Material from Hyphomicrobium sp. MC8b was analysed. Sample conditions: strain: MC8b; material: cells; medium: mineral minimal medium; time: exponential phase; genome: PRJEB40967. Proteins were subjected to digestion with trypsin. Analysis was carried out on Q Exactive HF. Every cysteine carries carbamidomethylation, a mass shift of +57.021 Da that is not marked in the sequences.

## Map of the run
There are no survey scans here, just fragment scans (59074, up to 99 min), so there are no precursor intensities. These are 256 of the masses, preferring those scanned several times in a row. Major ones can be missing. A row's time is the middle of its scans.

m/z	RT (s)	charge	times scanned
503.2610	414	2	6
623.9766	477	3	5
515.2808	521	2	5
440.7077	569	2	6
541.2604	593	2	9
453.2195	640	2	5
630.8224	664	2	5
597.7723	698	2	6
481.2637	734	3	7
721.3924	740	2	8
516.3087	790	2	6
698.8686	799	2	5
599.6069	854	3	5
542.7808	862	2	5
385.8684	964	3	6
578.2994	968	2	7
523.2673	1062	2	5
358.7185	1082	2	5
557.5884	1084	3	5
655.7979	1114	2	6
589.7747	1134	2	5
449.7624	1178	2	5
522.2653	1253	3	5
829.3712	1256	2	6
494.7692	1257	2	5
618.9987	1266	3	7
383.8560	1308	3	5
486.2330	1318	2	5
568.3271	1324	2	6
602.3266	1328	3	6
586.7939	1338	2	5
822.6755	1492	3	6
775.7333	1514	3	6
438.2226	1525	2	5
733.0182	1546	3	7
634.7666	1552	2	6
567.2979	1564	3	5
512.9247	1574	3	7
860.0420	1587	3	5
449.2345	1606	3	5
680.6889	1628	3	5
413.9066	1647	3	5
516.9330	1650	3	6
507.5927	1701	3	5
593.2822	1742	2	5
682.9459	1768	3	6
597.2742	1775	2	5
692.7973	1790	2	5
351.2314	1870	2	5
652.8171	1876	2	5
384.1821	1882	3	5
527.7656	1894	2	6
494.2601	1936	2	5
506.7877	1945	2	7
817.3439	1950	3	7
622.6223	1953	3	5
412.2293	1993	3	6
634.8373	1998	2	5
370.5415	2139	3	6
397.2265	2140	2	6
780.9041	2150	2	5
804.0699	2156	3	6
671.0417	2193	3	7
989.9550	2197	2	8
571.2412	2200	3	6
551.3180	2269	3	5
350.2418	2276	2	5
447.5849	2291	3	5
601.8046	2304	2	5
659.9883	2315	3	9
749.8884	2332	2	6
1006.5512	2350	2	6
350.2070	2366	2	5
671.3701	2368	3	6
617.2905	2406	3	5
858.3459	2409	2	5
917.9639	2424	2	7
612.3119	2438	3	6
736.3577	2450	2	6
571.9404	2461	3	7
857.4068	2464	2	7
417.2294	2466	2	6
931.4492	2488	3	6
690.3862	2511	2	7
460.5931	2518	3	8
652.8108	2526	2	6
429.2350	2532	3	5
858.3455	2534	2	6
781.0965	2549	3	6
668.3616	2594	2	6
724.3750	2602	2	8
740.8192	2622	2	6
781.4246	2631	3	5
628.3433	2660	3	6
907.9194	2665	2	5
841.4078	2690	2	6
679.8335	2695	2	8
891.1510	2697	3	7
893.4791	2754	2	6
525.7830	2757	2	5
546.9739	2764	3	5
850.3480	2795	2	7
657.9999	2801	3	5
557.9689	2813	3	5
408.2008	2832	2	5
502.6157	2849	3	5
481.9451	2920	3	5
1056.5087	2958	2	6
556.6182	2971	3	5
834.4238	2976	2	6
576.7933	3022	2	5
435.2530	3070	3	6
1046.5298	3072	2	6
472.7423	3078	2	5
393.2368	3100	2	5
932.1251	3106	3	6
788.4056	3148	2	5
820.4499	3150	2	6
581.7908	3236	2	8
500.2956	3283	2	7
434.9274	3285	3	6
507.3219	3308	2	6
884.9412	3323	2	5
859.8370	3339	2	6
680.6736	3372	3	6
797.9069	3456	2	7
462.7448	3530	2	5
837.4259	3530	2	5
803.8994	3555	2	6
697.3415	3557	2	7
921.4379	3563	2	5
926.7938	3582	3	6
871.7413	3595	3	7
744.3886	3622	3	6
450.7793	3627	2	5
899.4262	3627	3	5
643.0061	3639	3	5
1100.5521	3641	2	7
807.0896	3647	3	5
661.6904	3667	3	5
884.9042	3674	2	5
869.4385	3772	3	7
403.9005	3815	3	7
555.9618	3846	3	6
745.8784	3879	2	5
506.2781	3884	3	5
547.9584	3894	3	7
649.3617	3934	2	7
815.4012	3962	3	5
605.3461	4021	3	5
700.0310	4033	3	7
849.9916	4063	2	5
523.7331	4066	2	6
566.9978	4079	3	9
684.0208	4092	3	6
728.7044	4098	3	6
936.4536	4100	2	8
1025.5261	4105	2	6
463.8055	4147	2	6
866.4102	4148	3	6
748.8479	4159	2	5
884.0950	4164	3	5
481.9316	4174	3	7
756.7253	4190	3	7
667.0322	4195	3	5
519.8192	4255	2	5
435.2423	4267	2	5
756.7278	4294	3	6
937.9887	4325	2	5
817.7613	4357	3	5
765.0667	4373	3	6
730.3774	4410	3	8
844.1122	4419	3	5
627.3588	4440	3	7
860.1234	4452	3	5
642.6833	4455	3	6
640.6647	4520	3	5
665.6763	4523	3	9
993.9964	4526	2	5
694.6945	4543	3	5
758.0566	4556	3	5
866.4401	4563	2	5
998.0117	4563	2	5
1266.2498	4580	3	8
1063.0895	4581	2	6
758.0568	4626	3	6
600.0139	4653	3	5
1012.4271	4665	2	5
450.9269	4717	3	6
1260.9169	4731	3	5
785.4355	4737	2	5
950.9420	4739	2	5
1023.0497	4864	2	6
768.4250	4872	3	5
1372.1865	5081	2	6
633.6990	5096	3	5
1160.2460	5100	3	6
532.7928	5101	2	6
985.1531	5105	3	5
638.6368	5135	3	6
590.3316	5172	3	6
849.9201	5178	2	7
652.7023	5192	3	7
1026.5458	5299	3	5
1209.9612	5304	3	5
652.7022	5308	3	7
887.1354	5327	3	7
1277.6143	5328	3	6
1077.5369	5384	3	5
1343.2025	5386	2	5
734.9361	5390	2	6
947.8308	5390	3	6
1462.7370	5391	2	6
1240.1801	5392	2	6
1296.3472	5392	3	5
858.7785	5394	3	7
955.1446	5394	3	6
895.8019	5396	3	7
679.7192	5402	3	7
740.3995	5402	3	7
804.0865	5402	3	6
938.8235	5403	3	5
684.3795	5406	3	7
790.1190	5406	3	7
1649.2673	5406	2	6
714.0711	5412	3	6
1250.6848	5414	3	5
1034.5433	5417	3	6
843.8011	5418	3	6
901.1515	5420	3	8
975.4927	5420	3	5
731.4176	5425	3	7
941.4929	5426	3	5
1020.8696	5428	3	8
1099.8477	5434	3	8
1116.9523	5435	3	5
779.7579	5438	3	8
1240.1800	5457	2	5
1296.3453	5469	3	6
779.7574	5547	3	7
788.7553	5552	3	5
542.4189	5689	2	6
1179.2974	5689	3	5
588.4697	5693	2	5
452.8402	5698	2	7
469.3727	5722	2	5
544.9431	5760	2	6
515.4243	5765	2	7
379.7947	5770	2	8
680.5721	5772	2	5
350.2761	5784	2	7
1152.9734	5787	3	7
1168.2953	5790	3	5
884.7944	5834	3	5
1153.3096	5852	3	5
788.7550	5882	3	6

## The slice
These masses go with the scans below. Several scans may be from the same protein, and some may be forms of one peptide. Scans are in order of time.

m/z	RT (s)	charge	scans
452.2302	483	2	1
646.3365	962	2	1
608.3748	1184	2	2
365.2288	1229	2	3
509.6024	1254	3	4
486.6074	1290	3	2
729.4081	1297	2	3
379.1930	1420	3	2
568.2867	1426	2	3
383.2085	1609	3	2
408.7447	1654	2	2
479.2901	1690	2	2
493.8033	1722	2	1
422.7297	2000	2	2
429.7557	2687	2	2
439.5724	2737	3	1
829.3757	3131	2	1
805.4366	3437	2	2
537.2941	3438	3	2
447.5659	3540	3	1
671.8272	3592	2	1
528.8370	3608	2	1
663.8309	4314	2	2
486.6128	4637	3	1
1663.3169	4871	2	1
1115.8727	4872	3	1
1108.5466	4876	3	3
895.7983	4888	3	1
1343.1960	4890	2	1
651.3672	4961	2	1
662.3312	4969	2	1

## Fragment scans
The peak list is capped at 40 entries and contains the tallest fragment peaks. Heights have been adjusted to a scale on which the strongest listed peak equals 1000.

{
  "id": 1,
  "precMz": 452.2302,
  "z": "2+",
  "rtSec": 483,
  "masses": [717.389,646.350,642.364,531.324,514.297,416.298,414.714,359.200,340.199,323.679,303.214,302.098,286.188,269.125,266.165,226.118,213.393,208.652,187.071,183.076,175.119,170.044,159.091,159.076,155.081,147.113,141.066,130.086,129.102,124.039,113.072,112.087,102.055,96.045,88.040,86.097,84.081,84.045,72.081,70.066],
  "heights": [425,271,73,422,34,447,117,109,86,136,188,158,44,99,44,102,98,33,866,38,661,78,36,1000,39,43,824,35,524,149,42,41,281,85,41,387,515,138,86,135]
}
Peptide: GEADDLKR
Conf.: high
Source protein: Small ribosomal subunit protein uS2 (rpsB, N0B5J7, Hyphomicrobium denitrificans)
Fragment assignments: 159.08 [a2], 187.07 [b2], 175.12 [y1], 84.08 [Imm-K-17], 416.30 [y3], 717.39 [y6], 531.32 [y4], 86.10 [Imm-L/I], 102.06 [Imm-E], 646.35 [y5], 303.21 [y2], 302.10 [int. ADD], 84.05 [Imm-E-18], 323.68 [y5^2+], 414.71 [y7-18^2+], 359.20 [y6^2+], 266.17 [y4^2+], 286.19 [y2-17], 88.04 [Imm-D], 112.09 [Imm-R-17], 514.30 [y4-17]

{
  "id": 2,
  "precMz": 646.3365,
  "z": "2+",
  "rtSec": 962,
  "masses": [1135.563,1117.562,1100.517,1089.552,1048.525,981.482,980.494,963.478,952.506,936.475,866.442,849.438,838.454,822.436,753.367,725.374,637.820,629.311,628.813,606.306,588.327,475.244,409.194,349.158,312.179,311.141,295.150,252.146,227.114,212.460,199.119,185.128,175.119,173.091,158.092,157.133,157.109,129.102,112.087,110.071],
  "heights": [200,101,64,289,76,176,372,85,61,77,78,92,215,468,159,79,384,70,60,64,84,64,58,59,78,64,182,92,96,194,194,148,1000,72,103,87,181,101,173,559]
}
Peptide: RSAQYFINHR
Conf.: high
Source protein: Small ribosomal subunit protein uS2 (rpsB, N0B5J7, Hyphomicrobium denitrificans)
Fragment assignments: 175.12 [y1], 110.07 [Imm-H], 637.82 [precursor-17^2+], 980.49 [b8], 1089.55 [a9], 838.45 [a7], 1135.56 [y9], 295.15 [y2-17], 157.11 [y1-18], 112.09 [Imm-R-17], 753.37 [b6], 158.09 [y1-17], 1117.56 [b9], 227.11 [b2-17], 849.44 [y6], 963.48 [b8-17], 725.37 [a6], 312.18 [y2], 866.44 [b7], 1048.53 [y8], 311.14 [int. YF], 1100.52 [b9-17], 606.31 [b5], 952.51 [a8], 409.19 [y3-17]

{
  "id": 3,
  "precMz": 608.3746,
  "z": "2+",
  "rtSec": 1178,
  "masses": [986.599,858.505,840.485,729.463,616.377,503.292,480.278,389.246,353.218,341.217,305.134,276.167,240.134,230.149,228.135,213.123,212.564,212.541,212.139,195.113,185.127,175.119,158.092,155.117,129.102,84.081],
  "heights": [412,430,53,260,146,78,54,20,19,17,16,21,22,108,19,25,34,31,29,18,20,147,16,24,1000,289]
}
Peptide: TKKEILNLTR
Conf.: high
Source protein: Small ribosomal subunit protein uS2 (rpsB, N0B5J7, Hyphomicrobium denitrificans)
Fragment assignments: 858.51 [y7], 986.60 [y8], 84.08 [Imm-K-17], 729.46 [y6], 175.12 [y1], 616.38 [y5], 230.15 [b2], 503.29 [y4], 840.49 [y7-18], 212.14 [b2-18], 213.12 [b2-17], 276.17 [y2], 389.25 [y3], 228.14 [int. LN], 341.22 [b3-17], 158.09 [y1-17]

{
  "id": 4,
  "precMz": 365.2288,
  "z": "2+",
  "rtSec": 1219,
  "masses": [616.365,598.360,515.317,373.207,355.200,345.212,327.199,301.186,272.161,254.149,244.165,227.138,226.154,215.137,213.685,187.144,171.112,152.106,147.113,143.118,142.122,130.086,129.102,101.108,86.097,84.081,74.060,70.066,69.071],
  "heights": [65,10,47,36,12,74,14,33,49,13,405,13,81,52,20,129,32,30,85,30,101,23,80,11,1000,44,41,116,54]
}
Peptide: ITGITPK
Conf.: high
Source protein: Small ribosomal subunit protein uS2 (rpsB, N0B5J7, Hyphomicrobium denitrificans)
Fragment assignments: 86.10 [Imm-L/I], 244.17 [y2], 187.14 [a2], 70.07 [Imm-P], 147.11 [y1], 226.15 [y2-18], 129.10 [y1-18], 345.21 [y3], 616.37 [y6], 215.14 [b2], 272.16 [b3], 515.32 [y5], 84.08 [Imm-K-17], 74.06 [Imm-T], 373.21 [int. TGIT], 171.11 [int. GI], 143.12 [int. GI-28], 130.09 [y1-17], 327.20 [y3-18], 227.14 [y2-17], 254.15 [b3-18], 101.11 [Imm-K], 598.36 [y6-18]

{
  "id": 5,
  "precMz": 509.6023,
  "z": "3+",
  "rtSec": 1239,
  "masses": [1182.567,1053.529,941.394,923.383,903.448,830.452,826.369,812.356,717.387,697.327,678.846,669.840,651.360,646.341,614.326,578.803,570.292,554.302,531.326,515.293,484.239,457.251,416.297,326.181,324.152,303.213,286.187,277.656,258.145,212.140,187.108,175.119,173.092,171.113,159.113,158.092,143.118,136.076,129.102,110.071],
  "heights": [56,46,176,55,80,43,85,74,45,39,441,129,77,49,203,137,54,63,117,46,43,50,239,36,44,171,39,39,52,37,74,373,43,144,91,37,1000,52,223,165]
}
Relative to scan 1, this peptide measures about 623.34 Da heavier. Shared peaks include that scan's y1, y2, y3, y4, y5 and y6.
Peptide: GIEAPRGEADDLKR
Conf.: high
Source protein: Small ribosomal subunit protein uS2 (rpsB, N0B5J7, Hyphomicrobium denitrificans)
Fragment assignments: 143.12 [a2], 678.85 [y12^2+], 175.12 [y1], 416.30 [y3], 614.33 [y11^2+], 303.21 [y2], 171.11 [b2], 578.80 [y10^2+], 669.84 [y12-18^2+], 531.33 [y4], 903.45 [y8], 570.29 [y10-17^2+], 646.34 [y5], 717.39 [y6], 286.19 [y2-17], 158.09 [y1-17]

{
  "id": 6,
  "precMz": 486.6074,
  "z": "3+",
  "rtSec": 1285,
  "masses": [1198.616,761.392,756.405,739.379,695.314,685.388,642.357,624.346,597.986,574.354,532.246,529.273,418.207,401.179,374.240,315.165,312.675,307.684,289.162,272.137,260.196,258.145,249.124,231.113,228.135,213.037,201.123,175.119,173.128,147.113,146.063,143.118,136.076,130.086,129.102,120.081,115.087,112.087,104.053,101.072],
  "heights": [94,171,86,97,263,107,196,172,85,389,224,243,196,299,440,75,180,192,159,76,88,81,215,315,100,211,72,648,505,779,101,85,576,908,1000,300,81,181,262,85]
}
Peptide: ERDKLNQSLGGIK
Conf.: high
Source protein: Small ribosomal subunit protein uS2 (rpsB, N0B5J7, Hyphomicrobium denitrificans)
Fragment assignments: 129.10 [y1-18], 130.09 [y1-17], 147.11 [y1], 374.24 [y4], 574.35 [y6], 401.18 [b3], 529.27 [b4], 642.36 [b5], 112.09 [Imm-R-17], 312.68 [b5-18^2+], 624.35 [b5-18], 685.39 [y7-17], 228.14 [int. LGG], 739.38 [b6-17], 1198.62 [b11], 260.20 [y2], 756.41 [b6], 101.07 [Imm-Q], 258.15 [int. SLG], 315.17 [int. SLGG]

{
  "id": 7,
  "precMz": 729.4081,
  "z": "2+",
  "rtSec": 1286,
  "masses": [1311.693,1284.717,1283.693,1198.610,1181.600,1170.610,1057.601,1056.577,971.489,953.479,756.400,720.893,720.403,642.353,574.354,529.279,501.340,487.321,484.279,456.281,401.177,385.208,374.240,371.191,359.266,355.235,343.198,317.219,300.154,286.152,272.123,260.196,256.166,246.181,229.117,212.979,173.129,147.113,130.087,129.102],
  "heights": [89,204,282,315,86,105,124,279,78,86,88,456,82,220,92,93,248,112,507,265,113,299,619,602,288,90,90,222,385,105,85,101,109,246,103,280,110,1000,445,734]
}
The same neutral mass as scan 6, in a different charge state and at about the same time. Recurring here: that scan's b4, b5, b6, b11, y1, y2, y4 and y6.
Peptide: ERDKLNQSLGGIK
Conf.: fairly high
Source protein: Small ribosomal subunit protein uS2 (rpsB, N0B5J7, Hyphomicrobium denitrificans)
Fragment assignments: 147.11 [y1], 129.10 [y1-18], 374.24 [y4], 720.89 [precursor-17^2+], 130.09 [y1-17], 1198.61 [b11], 317.22 [y3], 642.35 [b5], 401.18 [b3], 487.32 [y5], 286.15 [b2], 260.20 [y2], 529.28 [b4], 574.35 [y6], 343.20 [y7-17^2+], 1311.69 [b12], 756.40 [b6], 953.48 [b8-18], 1181.60 [b11-17], 720.40 [precursor-18^2+], 971.49 [b8]

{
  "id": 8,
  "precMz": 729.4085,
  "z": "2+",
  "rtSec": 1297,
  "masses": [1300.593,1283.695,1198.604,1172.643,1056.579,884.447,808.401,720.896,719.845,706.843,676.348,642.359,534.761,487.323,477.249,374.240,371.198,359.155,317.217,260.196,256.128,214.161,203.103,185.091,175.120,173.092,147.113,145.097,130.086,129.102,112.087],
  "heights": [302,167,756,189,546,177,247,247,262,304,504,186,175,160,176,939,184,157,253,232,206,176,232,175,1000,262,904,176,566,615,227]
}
Same precursor as scan 7 and at about the same time. Recurring here: that scan's b5, b11, y1, y2, y3, y4 and y5.
Peptide: ERDKLNQSLGGIK
Conf.: high
Source protein: Small ribosomal subunit protein uS2 (rpsB, N0B5J7, Hyphomicrobium denitrificans)
Fragment assignments: 374.24 [y4], 147.11 [y1], 1198.60 [b11], 129.10 [y1-18], 130.09 [y1-17], 317.22 [y3], 720.90 [precursor-17^2+], 260.20 [y2], 112.09 [Imm-R-17], 1172.64 [y11], 642.36 [b5], 884.45 [b7], 477.25 [b8-18^2+], 487.32 [y5]

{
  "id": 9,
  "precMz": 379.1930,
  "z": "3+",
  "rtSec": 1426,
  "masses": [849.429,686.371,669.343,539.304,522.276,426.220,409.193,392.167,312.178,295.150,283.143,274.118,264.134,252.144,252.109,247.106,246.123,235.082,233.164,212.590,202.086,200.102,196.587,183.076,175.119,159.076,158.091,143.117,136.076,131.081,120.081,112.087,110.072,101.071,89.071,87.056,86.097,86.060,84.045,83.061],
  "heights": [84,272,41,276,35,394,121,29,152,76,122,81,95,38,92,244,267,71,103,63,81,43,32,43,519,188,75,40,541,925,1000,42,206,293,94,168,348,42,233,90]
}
Against scan 2, the neutral mass is about 156.10 Da lighter. Recurring here: that scan's y1, y2 and y6.
Peptide: SAQYFINHR
Conf.: high
Source protein: Small ribosomal subunit protein uS2 (rpsB, N0B5J7, Hyphomicrobium denitrificans)
Fragment assignments: 120.08 [Imm-F], 131.08 [a2], 136.08 [Imm-Y], 175.12 [y1], 426.22 [y3], 86.10 [Imm-L/I], 101.07 [Imm-Q], 539.30 [y4], 686.37 [y5], 84.05 [Imm-Q-17], 110.07 [Imm-H], 159.08 [b2], 87.06 [Imm-N], 312.18 [y2], 409.19 [y3-17], 252.11 [int. NH], 849.43 [y6], 295.15 [y2-17], 158.09 [y1-17], 200.10 [int. AQ], 112.09 [Imm-R-17], 669.34 [y5-17], 522.28 [y4-17]

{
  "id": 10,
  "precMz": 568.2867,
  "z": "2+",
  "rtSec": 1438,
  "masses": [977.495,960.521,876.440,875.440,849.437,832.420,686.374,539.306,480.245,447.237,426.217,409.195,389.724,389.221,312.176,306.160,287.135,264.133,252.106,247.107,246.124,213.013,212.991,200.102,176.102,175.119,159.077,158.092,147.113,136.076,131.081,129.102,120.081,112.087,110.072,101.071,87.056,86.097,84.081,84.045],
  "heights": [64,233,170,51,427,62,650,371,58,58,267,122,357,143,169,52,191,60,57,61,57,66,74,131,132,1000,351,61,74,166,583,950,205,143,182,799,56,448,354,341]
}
The same neutral mass as scan 9, at another charge and at about the same time. Shared peaks include that scan's b2, y1, y2, y3, y4, y5 and y6.
Peptide: SAQYFINHR
Conf.: high
Source protein: Small ribosomal subunit protein uS2 (rpsB, N0B5J7, Hyphomicrobium denitrificans)
Fragment assignments: 175.12 [y1], 101.07 [Imm-Q], 686.37 [y5], 131.08 [a2], 86.10 [Imm-L/I], 849.44 [y6], 539.31 [y4], 159.08 [b2], 84.05 [Imm-Q-17], 426.22 [y3], 120.08 [Imm-F], 287.14 [b3], 110.07 [Imm-H], 312.18 [y2], 136.08 [Imm-Y], 112.09 [Imm-R-17], 200.10 [int. AQ], 409.20 [y3-17], 977.50 [y7], 158.09 [y1-17], 87.06 [Imm-N]

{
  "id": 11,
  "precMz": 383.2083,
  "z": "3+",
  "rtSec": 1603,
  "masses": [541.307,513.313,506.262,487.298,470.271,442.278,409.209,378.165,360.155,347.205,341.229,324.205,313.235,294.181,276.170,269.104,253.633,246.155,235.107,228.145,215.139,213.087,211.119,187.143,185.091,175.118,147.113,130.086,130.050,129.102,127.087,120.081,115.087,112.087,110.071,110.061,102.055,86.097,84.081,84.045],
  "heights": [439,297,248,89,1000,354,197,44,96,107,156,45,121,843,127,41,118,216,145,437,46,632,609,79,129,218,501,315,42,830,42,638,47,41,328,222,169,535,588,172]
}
Peptide: unassigned

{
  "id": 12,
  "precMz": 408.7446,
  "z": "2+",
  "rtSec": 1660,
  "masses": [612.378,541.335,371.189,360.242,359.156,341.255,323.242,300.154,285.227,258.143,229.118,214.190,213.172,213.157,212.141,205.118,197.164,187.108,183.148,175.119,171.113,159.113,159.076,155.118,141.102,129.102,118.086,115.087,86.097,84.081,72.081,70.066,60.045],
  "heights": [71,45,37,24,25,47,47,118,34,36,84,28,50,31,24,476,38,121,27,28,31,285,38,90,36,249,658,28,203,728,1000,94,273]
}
Peptide: KLVEAASV
Conf.: fairly high
Source protein: Small ribosomal subunit protein uS2 (rpsB, N0B5J7, Hyphomicrobium denitrificans)
Fragment assignments: 72.08 [Imm-V], 84.08 [Imm-K-17], 118.09 [y1], 205.12 [y2], 60.05 [Imm-S], 86.10 [Imm-L/I], 187.11 [y2-18], 300.15 [int. VEA], 229.12 [int. VE], 612.38 [b6], 341.26 [b3], 323.24 [b3-18], 541.34 [b5], 159.08 [int. AS], 258.14 [y3-18], 214.19 [a2], 359.16 [int. EAAS]

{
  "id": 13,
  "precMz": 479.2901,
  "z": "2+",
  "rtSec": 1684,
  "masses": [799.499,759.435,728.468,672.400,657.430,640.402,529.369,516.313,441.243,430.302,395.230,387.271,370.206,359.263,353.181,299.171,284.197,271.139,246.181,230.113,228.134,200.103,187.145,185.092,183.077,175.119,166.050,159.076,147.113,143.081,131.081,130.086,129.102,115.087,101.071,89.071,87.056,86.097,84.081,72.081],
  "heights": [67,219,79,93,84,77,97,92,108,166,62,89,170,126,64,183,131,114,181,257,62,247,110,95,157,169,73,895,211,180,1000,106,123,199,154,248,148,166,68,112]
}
Peptide: KGDQVAVLK
Conf.: fairly high
Source protein: serine-type D-Ala-D-Ala carboxypeptidase (SAMN04488557_3971, A0A1I7NWI3, Hyphomicrobium facile)
Fragment assignments: 147.11 [y1], 86.10 [Imm-L/I], 430.30 [y4], 101.07 [Imm-Q], 359.26 [y3], 129.10 [y1-18], 72.08 [Imm-V], 130.09 [y1-17], 529.37 [y5], 657.43 [y6], 640.40 [y6-17], 84.08 [Imm-K-17]

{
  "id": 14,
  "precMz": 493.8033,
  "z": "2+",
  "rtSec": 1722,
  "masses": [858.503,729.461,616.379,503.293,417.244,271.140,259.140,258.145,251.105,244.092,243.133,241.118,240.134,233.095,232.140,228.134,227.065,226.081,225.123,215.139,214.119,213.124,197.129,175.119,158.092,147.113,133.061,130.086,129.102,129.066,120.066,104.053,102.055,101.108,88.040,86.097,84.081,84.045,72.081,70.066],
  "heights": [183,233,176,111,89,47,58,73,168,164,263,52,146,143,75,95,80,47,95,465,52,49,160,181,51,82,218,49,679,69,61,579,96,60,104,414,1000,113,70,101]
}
Against scan 3, the neutral mass is about 229.14 Da lighter. The peaks in common include scan 3's y1, y4, y5, y6 and y7.
Peptide: KEILNLTR
Conf.: high
Source protein: Small ribosomal subunit protein uS2 (rpsB, N0B5J7, Hyphomicrobium denitrificans)
Fragment assignments: 84.08 [Imm-K-17], 86.10 [Imm-L/I], 729.46 [y6], 858.50 [y7], 175.12 [y1], 616.38 [y5], 240.13 [b2-18], 84.05 [Imm-E-18], 503.29 [y4], 102.06 [Imm-E], 258.15 [b2], 101.11 [a1], 259.14 [y2-17], 241.12 [b2-17], 158.09 [y1-17]

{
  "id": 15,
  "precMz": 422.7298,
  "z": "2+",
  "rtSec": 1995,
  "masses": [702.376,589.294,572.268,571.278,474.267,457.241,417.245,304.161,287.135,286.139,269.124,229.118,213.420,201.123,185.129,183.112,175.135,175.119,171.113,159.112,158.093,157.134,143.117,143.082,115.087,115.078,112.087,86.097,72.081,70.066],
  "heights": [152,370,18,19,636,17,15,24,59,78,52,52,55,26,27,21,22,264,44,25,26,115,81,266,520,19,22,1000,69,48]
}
Peptide: AALDGLER
Conf.: low
Close rivals: AALDGIER, low
Leucine and isoleucine cannot be told apart here.
Source protein: Small ribosomal subunit protein uS2 (rpsB, N0B5J7, Hyphomicrobium denitrificans)
Fragment assignments for the first candidate: 86.10 [Imm-L/I], 474.27 [y4], 115.09 [a2], 589.29 [y5], 143.08 [b2], 175.12 [y1], 702.38 [y6], 157.13 [int. AL-28], 143.12 [int. GL-28], 286.14 [int. LDG], 287.14 [y2-17], 229.12 [int. LD], 171.11 [int. GL], 185.13 [int. AL], 201.12 [int. LD-28], 158.09 [y1-17], 304.16 [y2], 112.09 [Imm-R-17], 571.28 [y5-18], 572.27 [y5-17], 457.24 [y4-17], 417.25 [y3]

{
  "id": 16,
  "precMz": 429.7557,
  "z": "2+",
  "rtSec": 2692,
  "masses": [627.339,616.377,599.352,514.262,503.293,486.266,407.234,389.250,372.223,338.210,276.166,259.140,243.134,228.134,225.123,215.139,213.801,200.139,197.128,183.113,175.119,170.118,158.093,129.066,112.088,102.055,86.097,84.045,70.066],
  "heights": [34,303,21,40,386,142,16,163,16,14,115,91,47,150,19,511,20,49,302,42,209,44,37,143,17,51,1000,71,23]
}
Compared with scan 14, the neutral mass is about 128.10 Da lighter. Shared peaks include scan 14's y1, y4 and y5.
Peptide: EILNLTR
Conf.: high
Source protein: Small ribosomal subunit protein uS2 (rpsB, N0B5J7, Hyphomicrobium denitrificans)
Fragment assignments: 86.10 [Imm-L/I], 215.14 [a2], 503.29 [y4], 616.38 [y5], 175.12 [y1], 389.25 [y3], 228.13 [int. LN], 486.27 [y4-17], 276.17 [y2], 259.14 [y2-17], 84.05 [Imm-E-18], 102.06 [a1], 200.14 [int. LN-28], 243.13 [b2], 158.09 [y1-17], 599.35 [y5-17], 225.12 [b2-18], 112.09 [Imm-R-17], 372.22 [y3-17], 338.21 [b3-18]

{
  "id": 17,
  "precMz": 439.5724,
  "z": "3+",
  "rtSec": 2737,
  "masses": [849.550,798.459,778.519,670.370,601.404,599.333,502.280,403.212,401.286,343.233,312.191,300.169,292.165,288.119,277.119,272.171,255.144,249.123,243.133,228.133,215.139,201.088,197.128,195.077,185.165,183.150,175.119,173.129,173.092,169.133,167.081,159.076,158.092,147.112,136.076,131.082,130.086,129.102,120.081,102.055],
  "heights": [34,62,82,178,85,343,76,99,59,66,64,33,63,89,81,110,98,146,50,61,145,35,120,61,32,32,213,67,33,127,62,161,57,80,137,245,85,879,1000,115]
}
Peptide: FEEIKAPVMPR
Conf.: high
Source protein: Methyltransferase domain-containing protein (SAMN04488557_3936, A0A1I7NW62, Hyphomicrobium facile)
Fragment assignments: 120.08 [Imm-F], 599.33 [y5], 175.12 [y1], 670.37 [y6], 249.12 [a2], 169.13 [int. PV-28], 197.13 [int. PV], 102.06 [Imm-E], 272.17 [y2], 403.21 [y3], 255.14 [y2-17], 277.12 [b2], 502.28 [y4], 798.46 [y7], 158.09 [y1-17], 243.13 [y4-17^2+], 300.17 [y5^2+]

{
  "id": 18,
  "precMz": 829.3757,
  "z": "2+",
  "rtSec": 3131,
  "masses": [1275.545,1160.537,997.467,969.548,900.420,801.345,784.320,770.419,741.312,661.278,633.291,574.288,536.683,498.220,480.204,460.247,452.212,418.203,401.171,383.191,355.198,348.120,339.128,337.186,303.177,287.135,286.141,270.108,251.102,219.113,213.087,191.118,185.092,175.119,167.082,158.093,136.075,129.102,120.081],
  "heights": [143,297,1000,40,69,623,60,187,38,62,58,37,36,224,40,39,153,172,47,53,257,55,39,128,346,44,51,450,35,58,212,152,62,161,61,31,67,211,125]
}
Peptide: PDGIDYPVPGNDDAGR
Conf.: high
Source protein: Small ribosomal subunit protein uS2 (rpsB, N0B5J7, Hyphomicrobium denitrificans)
Fragment assignments: 997.47 [y10], 801.35 [y8], 270.11 [b3], 303.18 [y3], 1160.54 [y11], 355.20 [a4], 498.22 [b5], 213.09 [b2], 418.20 [y4], 175.12 [y1], 1275.55 [y12], 900.42 [y9], 136.08 [Imm-Y], 661.28 [b6], 185.09 [a2], 784.32 [y8-17], 633.29 [a6], 383.19 [b4], 286.14 [int. DGI], 401.17 [y8^2+], 480.20 [b5-18], 158.09 [y1-17]

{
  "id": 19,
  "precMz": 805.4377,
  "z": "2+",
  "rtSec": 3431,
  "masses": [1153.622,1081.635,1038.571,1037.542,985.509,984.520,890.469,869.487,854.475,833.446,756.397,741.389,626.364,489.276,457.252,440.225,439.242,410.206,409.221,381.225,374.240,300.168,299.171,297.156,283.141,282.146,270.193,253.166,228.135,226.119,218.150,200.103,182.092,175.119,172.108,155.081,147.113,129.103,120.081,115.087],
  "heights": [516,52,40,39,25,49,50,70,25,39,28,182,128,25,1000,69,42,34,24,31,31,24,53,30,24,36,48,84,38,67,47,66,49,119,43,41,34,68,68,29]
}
Peptide: LRQLDDILADPQGR
Conf.: fairly high
Source protein: Small ribosomal subunit protein uS2 (rpsB, N0B5J7, Hyphomicrobium denitrificans)
Fragment assignments: 457.25 [y4], 1153.62 [b10], 741.39 [b6], 626.36 [b5], 175.12 [y1], 253.17 [b2-17], 869.49 [y8], 440.23 [y4-17], 226.12 [int. PQ], 984.52 [y9], 270.19 [b2], 439.24 [y4-18], 381.23 [b3-17], 756.40 [y7], 854.48 [b7], 283.14 [int. PQG]

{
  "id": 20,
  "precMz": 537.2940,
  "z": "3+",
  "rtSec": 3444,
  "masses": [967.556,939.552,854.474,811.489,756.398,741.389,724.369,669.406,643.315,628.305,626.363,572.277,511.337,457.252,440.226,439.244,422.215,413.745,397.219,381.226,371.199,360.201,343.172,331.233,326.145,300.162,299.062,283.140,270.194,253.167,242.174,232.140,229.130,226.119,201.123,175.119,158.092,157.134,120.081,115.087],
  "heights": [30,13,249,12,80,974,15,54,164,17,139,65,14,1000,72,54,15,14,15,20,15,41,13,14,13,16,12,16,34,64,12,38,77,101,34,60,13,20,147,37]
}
The same neutral mass as scan 19, at another charge and at about the same time. Shared peaks include that scan's b2, b5, b6, b7, y1, y4 and y7.
Peptide: LRQLDDILADPQGR
Conf.: high
Source protein: Small ribosomal subunit protein uS2 (rpsB, N0B5J7, Hyphomicrobium denitrificans)
Fragment assignments: 457.25 [y4], 741.39 [b6], 854.47 [b7], 643.32 [y6], 626.36 [b5], 226.12 [int. PQ], 756.40 [y7], 229.13 [y4^2+], 440.23 [y4-17], 572.28 [y5], 253.17 [b2-17], 175.12 [y1], 439.24 [y4-18], 360.20 [y3], 232.14 [y2], 270.19 [b2], 967.56 [b8], 381.23 [b3-17], 283.14 [int. PQG], 371.20 [b6^2+], 724.37 [b6-17], 511.34 [b4], 343.17 [y3-17], 158.09 [y1-17]

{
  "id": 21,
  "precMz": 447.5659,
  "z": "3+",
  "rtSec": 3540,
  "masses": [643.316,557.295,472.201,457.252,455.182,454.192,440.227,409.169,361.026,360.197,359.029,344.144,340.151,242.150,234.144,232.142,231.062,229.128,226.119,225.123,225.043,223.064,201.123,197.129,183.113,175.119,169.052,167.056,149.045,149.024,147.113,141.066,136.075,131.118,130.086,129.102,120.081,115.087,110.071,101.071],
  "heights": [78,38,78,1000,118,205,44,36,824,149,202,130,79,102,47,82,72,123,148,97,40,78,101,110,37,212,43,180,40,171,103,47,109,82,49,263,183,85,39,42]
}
Relative to scan 20, the neutral mass is about 269.18 Da lighter. The peaks in common include scan 20's y1, y2, y3, y4, y4^2+ and y6. Shifted by that mass: that scan's b4 to 242.15 (b2 here), b6 to 472.20 (b4 here).
Peptide: QLDDILADPQGR
Conf.: high
Source protein: Small ribosomal subunit protein uS2 (rpsB, N0B5J7, Hyphomicrobium denitrificans)
Fragment assignments: 457.25 [y4], 175.12 [y1], 454.19 [b4-18], 360.20 [y3], 226.12 [int. PQ], 344.14 [int. LDD], 229.13 [y4^2+], 455.18 [b4-17], 242.15 [b2], 225.12 [b2-17], 232.14 [y2], 340.15 [b3-17], 643.32 [y6], 472.20 [b4], 231.06 [int. DD], 440.23 [y4-17], 101.07 [a1]

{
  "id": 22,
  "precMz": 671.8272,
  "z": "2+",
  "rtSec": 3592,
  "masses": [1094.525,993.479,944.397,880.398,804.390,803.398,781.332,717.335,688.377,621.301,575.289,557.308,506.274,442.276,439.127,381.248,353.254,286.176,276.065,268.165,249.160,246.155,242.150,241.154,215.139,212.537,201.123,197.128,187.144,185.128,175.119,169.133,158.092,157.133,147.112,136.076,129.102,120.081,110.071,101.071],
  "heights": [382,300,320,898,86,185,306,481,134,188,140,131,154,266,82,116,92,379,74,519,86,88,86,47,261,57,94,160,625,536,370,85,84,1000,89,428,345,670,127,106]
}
Peptide: AITLYCDLM(ox)AR
Conf.: high
Source protein: Small ribosomal subunit protein uS2 (rpsB, N0B5J7, Hyphomicrobium denitrificans)
Fragment assignments: 157.13 [a2], 880.40 [y7-64], 187.14 [int. IT-28], 185.13 [b2], 268.17 [b3-18], 717.34 [y6-64], 136.08 [Imm-Y], 1094.53 [y9-64], 286.18 [b3], 175.12 [y1], 944.40 [y7], 781.33 [y6], 993.48 [y8-64], 442.28 [y4-64], 215.14 [int. IT], 621.30 [y5], 197.13 [int. IT-18], 506.27 [y4], 381.25 [b4-18], 246.16 [y2], 158.09 [y1-17], 439.13 [int. YCD], 276.07 [int. CD]

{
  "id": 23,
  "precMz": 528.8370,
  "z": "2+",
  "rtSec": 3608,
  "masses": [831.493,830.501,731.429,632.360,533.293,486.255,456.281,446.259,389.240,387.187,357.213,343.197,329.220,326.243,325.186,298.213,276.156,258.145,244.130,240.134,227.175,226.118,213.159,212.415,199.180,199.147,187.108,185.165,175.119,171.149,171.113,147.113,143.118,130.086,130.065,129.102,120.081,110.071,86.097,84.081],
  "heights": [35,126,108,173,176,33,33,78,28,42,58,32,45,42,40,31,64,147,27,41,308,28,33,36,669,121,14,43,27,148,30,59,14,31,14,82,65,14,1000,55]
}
Peptide: LIVVVSGLEK
Conf.: high
Source protein: serine-type D-Ala-D-Ala carboxypeptidase (SAMN04488557_3971, A0A1I7NWI3, Hyphomicrobium facile)
Fragment assignments: 86.10 [Imm-L/I], 199.18 [a2], 227.18 [b2], 533.29 [y5], 632.36 [y6], 258.15 [y2-18], 830.50 [y8], 731.43 [y7], 129.10 [y1-18], 446.26 [y4], 276.16 [y2], 147.11 [y1], 357.21 [y7-18^2+], 84.08 [Imm-K-17], 185.17 [int. IV-28], 326.24 [b3], 387.19 [int. SGLE], 213.16 [int. IV], 343.20 [int. VVSG], 130.09 [y1-17], 298.21 [int. VVV], 171.11 [int. GL], 389.24 [y3], 226.12 [int. VSG-18], 244.13 [int. VSG], 187.11 [int. VS], 143.12 [int. GL-28]

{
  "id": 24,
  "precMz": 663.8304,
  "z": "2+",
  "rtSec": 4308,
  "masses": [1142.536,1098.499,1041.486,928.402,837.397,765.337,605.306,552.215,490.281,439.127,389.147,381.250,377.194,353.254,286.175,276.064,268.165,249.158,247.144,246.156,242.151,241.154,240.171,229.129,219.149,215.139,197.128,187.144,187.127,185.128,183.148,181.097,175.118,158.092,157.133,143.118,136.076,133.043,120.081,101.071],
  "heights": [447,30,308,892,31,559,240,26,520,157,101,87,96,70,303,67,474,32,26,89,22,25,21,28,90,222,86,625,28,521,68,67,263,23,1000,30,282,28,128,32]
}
Compared with scan 22, this peptide measures about 15.99 Da lighter. Recurring here: that scan's b2, b3, y1 and y2. Shifted by that mass: that scan's y4 to 490.28, y5 to 605.31, y6 to 765.34, y7 to 928.40.
Peptide: AITLYCDLMAR
Conf.: high
Source protein: Small ribosomal subunit protein uS2 (rpsB, N0B5J7, Hyphomicrobium denitrificans)
Fragment assignments: 157.13 [a2], 928.40 [y7], 187.14 [int. IT-28], 765.34 [y6], 185.13 [b2], 490.28 [y4], 268.17 [b3-18], 1142.54 [y9], 1041.49 [y8], 286.18 [b3], 136.08 [Imm-Y], 175.12 [y1], 605.31 [y5], 215.14 [int. IT], 439.13 [int. YCD], 389.15 [int. CDL], 377.19 [y3], 246.16 [y2], 381.25 [b4-18], 197.13 [int. IT-18], 276.06 [int. CD], 229.13 [y2-17], 133.04 [Imm-C(cam)], 552.22 [int. LYCD], 158.09 [y1-17]

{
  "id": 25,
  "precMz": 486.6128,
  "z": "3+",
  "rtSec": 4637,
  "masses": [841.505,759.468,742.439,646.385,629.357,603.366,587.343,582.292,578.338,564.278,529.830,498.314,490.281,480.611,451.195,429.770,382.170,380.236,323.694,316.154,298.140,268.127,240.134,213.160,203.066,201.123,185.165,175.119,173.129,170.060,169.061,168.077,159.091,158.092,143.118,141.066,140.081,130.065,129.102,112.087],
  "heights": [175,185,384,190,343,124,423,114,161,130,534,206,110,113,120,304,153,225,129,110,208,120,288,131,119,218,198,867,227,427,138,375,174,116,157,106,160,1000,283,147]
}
Peptide: QGVDSLVLMALRR
Conf.: high
Source protein: serine-type D-Ala-D-Ala carboxypeptidase (SAMN04488557_3971, A0A1I7NWI3, Hyphomicrobium facile)
Fragment assignments: 175.12 [y1], 529.83 [y9^2+], 587.34 [y10^2+], 742.44 [y6-17], 168.08 [b2-18], 629.36 [y5-17], 429.77 [y7^2+], 173.13 [int. SL-28], 380.24 [y6^2+], 201.12 [int. SL], 498.31 [y4-17], 185.17 [int. LV-28], 646.39 [y5], 759.47 [y6], 841.51 [y7-17], 578.34 [y10-18^2+], 382.17 [b4-18], 112.09 [Imm-R-17], 169.06 [b2-17], 213.16 [int. LV], 323.69 [y5^2+], 268.13 [b3-17], 203.07 [int. DS], 158.09 [a2], 582.29 [b6-18], 480.61 [precursor-18^3+]

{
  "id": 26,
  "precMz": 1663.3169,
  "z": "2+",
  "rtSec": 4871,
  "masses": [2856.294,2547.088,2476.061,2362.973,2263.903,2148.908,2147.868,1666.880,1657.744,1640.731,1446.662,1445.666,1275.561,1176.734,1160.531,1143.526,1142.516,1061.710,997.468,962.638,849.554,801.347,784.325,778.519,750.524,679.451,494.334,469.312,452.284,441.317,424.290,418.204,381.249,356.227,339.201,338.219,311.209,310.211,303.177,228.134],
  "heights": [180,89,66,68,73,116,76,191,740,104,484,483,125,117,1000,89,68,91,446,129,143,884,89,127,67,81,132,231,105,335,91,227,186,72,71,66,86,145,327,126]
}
Peptide: KLNIPIVAIVDTN(deam)CDPDGIDYPVPGNDDAGR via the M+1 peak
Conf.: medium
Close rivals: KLNIPIVAIVDTNCDPDGIDYPVPGNDDAGR via the M+2 peak, very low
Either deamidation, or the instrument picked a heavier isotope.
Source protein: Small ribosomal subunit protein uS2 (rpsB, N0B5J7, Hyphomicrobium denitrificans)
Fragment assignments for the first candidate: 1160.53 [y11], 801.35 [y8], 1657.74 [y16], 1446.66 [y14 M+1], 1445.67 [y14], 997.47 [y10], 441.32 [a4], 303.18 [y3], 469.31 [b4], 418.20 [y4], 381.25 [int. PIVA], 2856.29 [y27], 310.21 [int. PIV], 849.55 [b8], 494.33 [int. PIVAI], 962.64 [b9], 778.52 [b7], 228.13 [int. LN], 1275.56 [y12], 1176.73 [b11], 452.28 [b4-17], 1061.71 [b10], 2547.09 [y24], 784.33 [y8-17], 1143.53 [y11-18 M+1], 679.45 [b6], 2263.90 [y21], 356.23 [b3], 339.20 [b3-17], 2362.97 [y22], 1142.52 [y11-18], 750.52 [a7], 2476.06 [y23], 338.22 [b3-18]

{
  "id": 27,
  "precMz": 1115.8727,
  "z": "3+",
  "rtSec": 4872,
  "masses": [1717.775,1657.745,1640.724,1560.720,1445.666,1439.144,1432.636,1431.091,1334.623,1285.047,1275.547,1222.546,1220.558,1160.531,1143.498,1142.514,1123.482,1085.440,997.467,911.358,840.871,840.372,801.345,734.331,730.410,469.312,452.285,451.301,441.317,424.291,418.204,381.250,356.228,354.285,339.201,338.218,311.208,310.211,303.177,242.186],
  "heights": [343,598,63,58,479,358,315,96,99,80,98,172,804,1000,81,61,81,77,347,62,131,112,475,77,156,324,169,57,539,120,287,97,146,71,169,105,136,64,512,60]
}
Peptide: KLNIPIVAIVDTNCDPDGIDYPVPGNDDAGR and a sodium ion in place of a proton (+21.982 Da), position not fixed by the fragments
Conf.: low
Source protein: Small ribosomal subunit protein uS2 (rpsB, N0B5J7, Hyphomicrobium denitrificans), if the peptide is right
Fragment assignments: 1160.53 [y11], 1657.75 [y16], 441.32 [a4], 303.18 [y3], 1445.67 [y14], 801.35 [y8], 1439.14 [y27^2+], 997.47 [y10], 469.31 [b4], 418.20 [y4], 339.20 [b3-17], 452.29 [b4-17], 356.23 [b3], 338.22 [b3-18], 1275.55 [y12], 381.25 [b7-17^2+], 1143.50 [y11-17], 1085.44 [y20^2+], 310.21 [int. PIV], 1640.72 [y16-17], 1142.51 [y11-18], 242.19 [b2], 451.30 [b4-18]

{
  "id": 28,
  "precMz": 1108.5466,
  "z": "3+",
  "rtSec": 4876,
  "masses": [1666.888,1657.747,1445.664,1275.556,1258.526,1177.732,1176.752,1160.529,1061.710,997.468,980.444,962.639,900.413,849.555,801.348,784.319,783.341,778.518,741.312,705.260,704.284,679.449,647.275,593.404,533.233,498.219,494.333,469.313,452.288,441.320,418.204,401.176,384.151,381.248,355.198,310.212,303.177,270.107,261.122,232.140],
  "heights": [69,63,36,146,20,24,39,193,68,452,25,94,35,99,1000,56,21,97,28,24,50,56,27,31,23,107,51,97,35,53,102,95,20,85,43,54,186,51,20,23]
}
Compared with scan 18, the neutral mass is about 1665.88 Da heavier. Shared peaks include that scan's y3, y4, y8, y8^2+, y9, y10, y11 and y12.
Peptide: KLNIPIVAIVDTNCDPDGIDYPVPGNDDAGR
Conf.: high
Source protein: Small ribosomal subunit protein uS2 (rpsB, N0B5J7, Hyphomicrobium denitrificans)
Fragment assignments: 801.35 [y8], 997.47 [y10], 1160.53 [y11], 303.18 [y3], 1275.56 [y12], 498.22 [int. PDGID], 418.20 [y4], 849.56 [b8], 778.52 [b7], 469.31 [b4], 401.18 [y8^2+], 962.64 [b9], 381.25 [b7-17^2+], 1666.89 [b15], 1061.71 [b10], 1657.75 [y16], 679.45 [b6], 784.32 [y8-17], 310.21 [int. PIV], 441.32 [a4], 270.11 [int. PDG], 494.33 [int. PIVAI], 1445.66 [y14], 900.41 [y9], 452.29 [b4-17], 593.40 [int. PIVAIV], 647.28 [y6], 980.44 [y10-17], 232.14 [y2], 533.23 [y5], 783.34 [y8-18], 261.12 [int. YP], 384.15 [int. PGND], 1258.53 [y12-17]

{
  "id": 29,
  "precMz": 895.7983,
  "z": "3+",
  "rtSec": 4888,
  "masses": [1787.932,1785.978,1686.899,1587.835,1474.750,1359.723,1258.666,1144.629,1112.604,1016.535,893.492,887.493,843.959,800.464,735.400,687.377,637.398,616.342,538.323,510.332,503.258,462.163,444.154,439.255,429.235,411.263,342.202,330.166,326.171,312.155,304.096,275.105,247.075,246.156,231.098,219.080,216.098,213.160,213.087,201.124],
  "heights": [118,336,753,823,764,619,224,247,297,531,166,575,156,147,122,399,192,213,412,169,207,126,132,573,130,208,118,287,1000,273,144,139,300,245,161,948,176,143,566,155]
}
Peptide: DMGGTPDLLVVIDTNKESIAIQEAR
Conf.: high
Source protein: Small ribosomal subunit protein uS2 (rpsB, N0B5J7, Hyphomicrobium denitrificans)
Fragment assignments: 326.17 [int. PDL], 219.08 [a2], 1587.84 [y14], 1474.75 [y13], 1686.90 [y15], 1359.72 [y12], 887.49 [y8], 439.26 [int. PDLL], 213.09 [int. PD], 1016.54 [y9], 538.32 [int. PDLLV], 687.38 [y6], 1785.98 [y16], 247.08 [b2], 1112.60 [y20^2+], 330.17 [int. IDT], 312.16 [int. IDT-18], 1144.63 [y10], 246.16 [y2], 1258.67 [y11], 616.34 [y5], 503.26 [y4], 216.10 [int. TN], 893.49 [y16^2+], 843.96 [y15^2+], 201.12 [int. SI], 800.46 [y7], 304.10 [b3], 213.16 [int. LV], 444.15 [b5-18], 429.24 [int. VIDT], 462.16 [b5], 342.20 [int. DLL]

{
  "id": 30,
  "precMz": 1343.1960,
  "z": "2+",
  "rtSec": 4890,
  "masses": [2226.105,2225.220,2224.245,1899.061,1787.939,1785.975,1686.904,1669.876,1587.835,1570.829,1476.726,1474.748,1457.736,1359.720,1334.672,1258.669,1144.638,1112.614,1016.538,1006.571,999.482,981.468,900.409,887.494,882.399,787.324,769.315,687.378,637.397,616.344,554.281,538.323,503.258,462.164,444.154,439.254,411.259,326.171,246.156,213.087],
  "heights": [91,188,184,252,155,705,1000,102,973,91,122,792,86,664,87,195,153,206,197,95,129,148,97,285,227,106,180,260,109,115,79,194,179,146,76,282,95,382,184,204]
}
Same neutral mass as scan 29, in a different charge state and at about the same time. Shared peaks include that scan's y10, y11, y12, y13, y14, y15, y16 and y20^2+.
Peptide: DMGGTPDLLVVIDTNKESIAIQEAR
Conf.: high
Source protein: Small ribosomal subunit protein uS2 (rpsB, N0B5J7, Hyphomicrobium denitrificans)
Fragment assignments: 1686.90 [y15], 1587.84 [y14], 1474.75 [y13], 1785.98 [y16], 1359.72 [y12], 326.17 [int. PDL], 887.49 [y8], 439.25 [int. PDLL], 687.38 [y6], 1899.06 [y17], 882.40 [b9-18], 1112.61 [y20^2+], 213.09 [int. PD], 1016.54 [y9], 1258.67 [y11], 538.32 [int. PDLLV], 246.16 [y2], 2224.25 [y20], 769.32 [b8-18], 503.26 [y4], 1144.64 [y10], 981.47 [b10-18], 462.16 [b5], 999.48 [b10], 616.34 [y5], 637.40 [int. PDLLVV], 787.32 [b8], 900.41 [b9], 1006.57 [y18^2+], 1334.67 [precursor-17^2+], 1457.74 [y13-17], 444.15 [b5-18]

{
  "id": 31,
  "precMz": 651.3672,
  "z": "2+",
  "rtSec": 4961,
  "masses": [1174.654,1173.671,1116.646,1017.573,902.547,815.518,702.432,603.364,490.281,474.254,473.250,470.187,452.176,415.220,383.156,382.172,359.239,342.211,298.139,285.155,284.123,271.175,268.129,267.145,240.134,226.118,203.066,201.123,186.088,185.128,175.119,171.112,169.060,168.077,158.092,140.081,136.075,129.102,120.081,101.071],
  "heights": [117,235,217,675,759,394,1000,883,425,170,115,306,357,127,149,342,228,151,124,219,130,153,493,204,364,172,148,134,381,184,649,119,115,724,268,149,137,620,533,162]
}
Against scan 25, this peptide measures about 156.10 Da lighter. Recurring here: that scan's y1. Moved by the same mass: that scan's y5 to 490.28 (y4 here), y6 to 603.36 (y5 here).
Peptide: QGVDSLVLMALR
Conf.: high
Source protein: serine-type D-Ala-D-Ala carboxypeptidase (SAMN04488557_3971, A0A1I7NWI3, Hyphomicrobium facile)
Fragment assignments: 702.43 [y6], 603.36 [y5], 902.55 [y8], 168.08 [b2-18], 1017.57 [y9], 175.12 [y1], 268.13 [b3-17], 490.28 [y4], 815.52 [y7], 186.09 [b2], 382.17 [b4-18], 470.19 [b5-17], 158.09 [a2], 1173.67 [y11], 359.24 [y3], 285.16 [b3], 1116.65 [y10], 267.15 [b3-18], 185.13 [int. AL], 101.07 [a1], 271.18 [y2-17], 342.21 [y3-17], 383.16 [b4-17], 203.07 [int. DS], 201.12 [int. SL], 415.22 [int. VDSL], 169.06 [b2-17], 473.25 [y4-17]

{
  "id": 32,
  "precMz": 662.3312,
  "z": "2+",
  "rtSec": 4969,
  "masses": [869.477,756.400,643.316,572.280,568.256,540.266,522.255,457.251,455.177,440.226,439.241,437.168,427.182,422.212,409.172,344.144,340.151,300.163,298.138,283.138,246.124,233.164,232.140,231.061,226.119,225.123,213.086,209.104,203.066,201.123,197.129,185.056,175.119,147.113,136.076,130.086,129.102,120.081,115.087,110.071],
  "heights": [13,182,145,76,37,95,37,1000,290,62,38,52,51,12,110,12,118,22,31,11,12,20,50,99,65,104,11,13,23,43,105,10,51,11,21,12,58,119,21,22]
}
Compared with scan 21, the neutral mass is about 17.03 Da lighter. Recurring here: that scan's y1, y2, y4 and y6. Shifted by that mass: scan 21's b2 to 225.12, b4 to 455.18.
Peptide: (pyro)-QLDDILADPQGR
Conf.: high
Source protein: Small ribosomal subunit protein uS2 (rpsB, N0B5J7, Hyphomicrobium denitrificans)
Fragment assignments: 457.25 [y4], 455.18 [b4], 756.40 [y7], 643.32 [y6], 340.15 [b3], 197.13 [a2], 225.12 [b2], 231.06 [int. DD], 540.27 [a5], 572.28 [y5], 226.12 [int. PQ], 440.23 [y4-17], 437.17 [b4-18], 175.12 [y1], 427.18 [a4], 232.14 [y2], 439.24 [y4-18], 568.26 [b5], 203.07 [int. DD-28], 869.48 [y8], 344.14 [int. LDD], 213.09 [int. DP], 283.14 [int. PQG]

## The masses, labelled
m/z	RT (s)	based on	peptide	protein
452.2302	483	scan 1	GEADDLKR	rpsB
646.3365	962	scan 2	RSAQYFINHR	rpsB
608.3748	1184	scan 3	TKKEILNLTR	rpsB
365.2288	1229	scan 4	ITGITPK	rpsB
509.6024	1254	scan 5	GIEAPRGEADDLKR	rpsB
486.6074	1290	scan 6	ERDKLNQSLGGIK	rpsB
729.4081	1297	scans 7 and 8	ERDKLNQSLGGIK	rpsB
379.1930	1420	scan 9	SAQYFINHR	rpsB
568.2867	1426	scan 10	SAQYFINHR	rpsB
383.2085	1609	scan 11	unknown	-
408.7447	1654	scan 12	KLVEAASV	rpsB
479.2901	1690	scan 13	KGDQVAVLK	serine-type D-Ala-D-Ala carboxypeptidase (A0A1I7NWI3)
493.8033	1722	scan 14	KEILNLTR	rpsB
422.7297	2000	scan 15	AALDGLER (I or L uncertain)	rpsB
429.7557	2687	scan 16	EILNLTR	rpsB
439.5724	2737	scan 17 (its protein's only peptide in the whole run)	FEEIKAPVMPR	Methyltransferase domain-containing protein (A0A1I7NW62) (rests on one peptide)
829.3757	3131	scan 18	PDGIDYPVPGNDDAGR	rpsB
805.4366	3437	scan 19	LRQLDDILADPQGR	rpsB
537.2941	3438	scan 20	LRQLDDILADPQGR	rpsB
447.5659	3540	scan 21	QLDDILADPQGR	rpsB
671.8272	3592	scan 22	AITLYCDLM(ox)AR	rpsB
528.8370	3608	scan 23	LIVVVSGLEK	serine-type D-Ala-D-Ala carboxypeptidase (A0A1I7NWI3)
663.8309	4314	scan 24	AITLYCDLMAR	rpsB
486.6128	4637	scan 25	QGVDSLVLMALRR	serine-type D-Ala-D-Ala carboxypeptidase (A0A1I7NWI3)
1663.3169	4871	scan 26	KLNIPIVAIVDTN(deam)CDPDGIDYPVPGNDDAGR via the M+1 peak (uncertain)	rpsB
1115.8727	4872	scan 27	KLNIPIVAIVDTNCDPDGIDYPVPGNDDAGR with a sodium ion in place of a proton (+21.982 Da) (unlocalised) (only a guess)	rpsB, if the peptide is right
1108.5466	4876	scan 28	KLNIPIVAIVDTNCDPDGIDYPVPGNDDAGR	rpsB
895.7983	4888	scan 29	DMGGTPDLLVVIDTNKESIAIQEAR	rpsB
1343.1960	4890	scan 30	DMGGTPDLLVVIDTNKESIAIQEAR	rpsB
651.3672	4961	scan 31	QGVDSLVLMALR	serine-type D-Ala-D-Ala carboxypeptidase (A0A1I7NWI3)
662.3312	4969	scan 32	(pyro)-QLDDILADPQGR	rpsB

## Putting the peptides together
- Scans 1, 2, 3, 4, 5, 6, 7, 8, 9, 10, 12, 14, 15, 16, 18, 19, 20, 21, 22, 24, 26, 28, 29, 30 and 32: 17 peptides of Small ribosomal subunit protein uS2 (rpsB, N0B5J7, Hyphomicrobium denitrificans). These scans cover residues 88-97, 116-227, 254-274 and 322-329 of its 329 residues. Scan 27 may belong here too.
- Scans 13, 23, 25 and 31: 4 peptides of serine-type D-Ala-D-Ala carboxypeptidase (SAMN04488557_3971, A0A1I7NWI3, Hyphomicrobium facile). These scans cover residues 254-263, 344-352 and 379-391 of its 394 residues.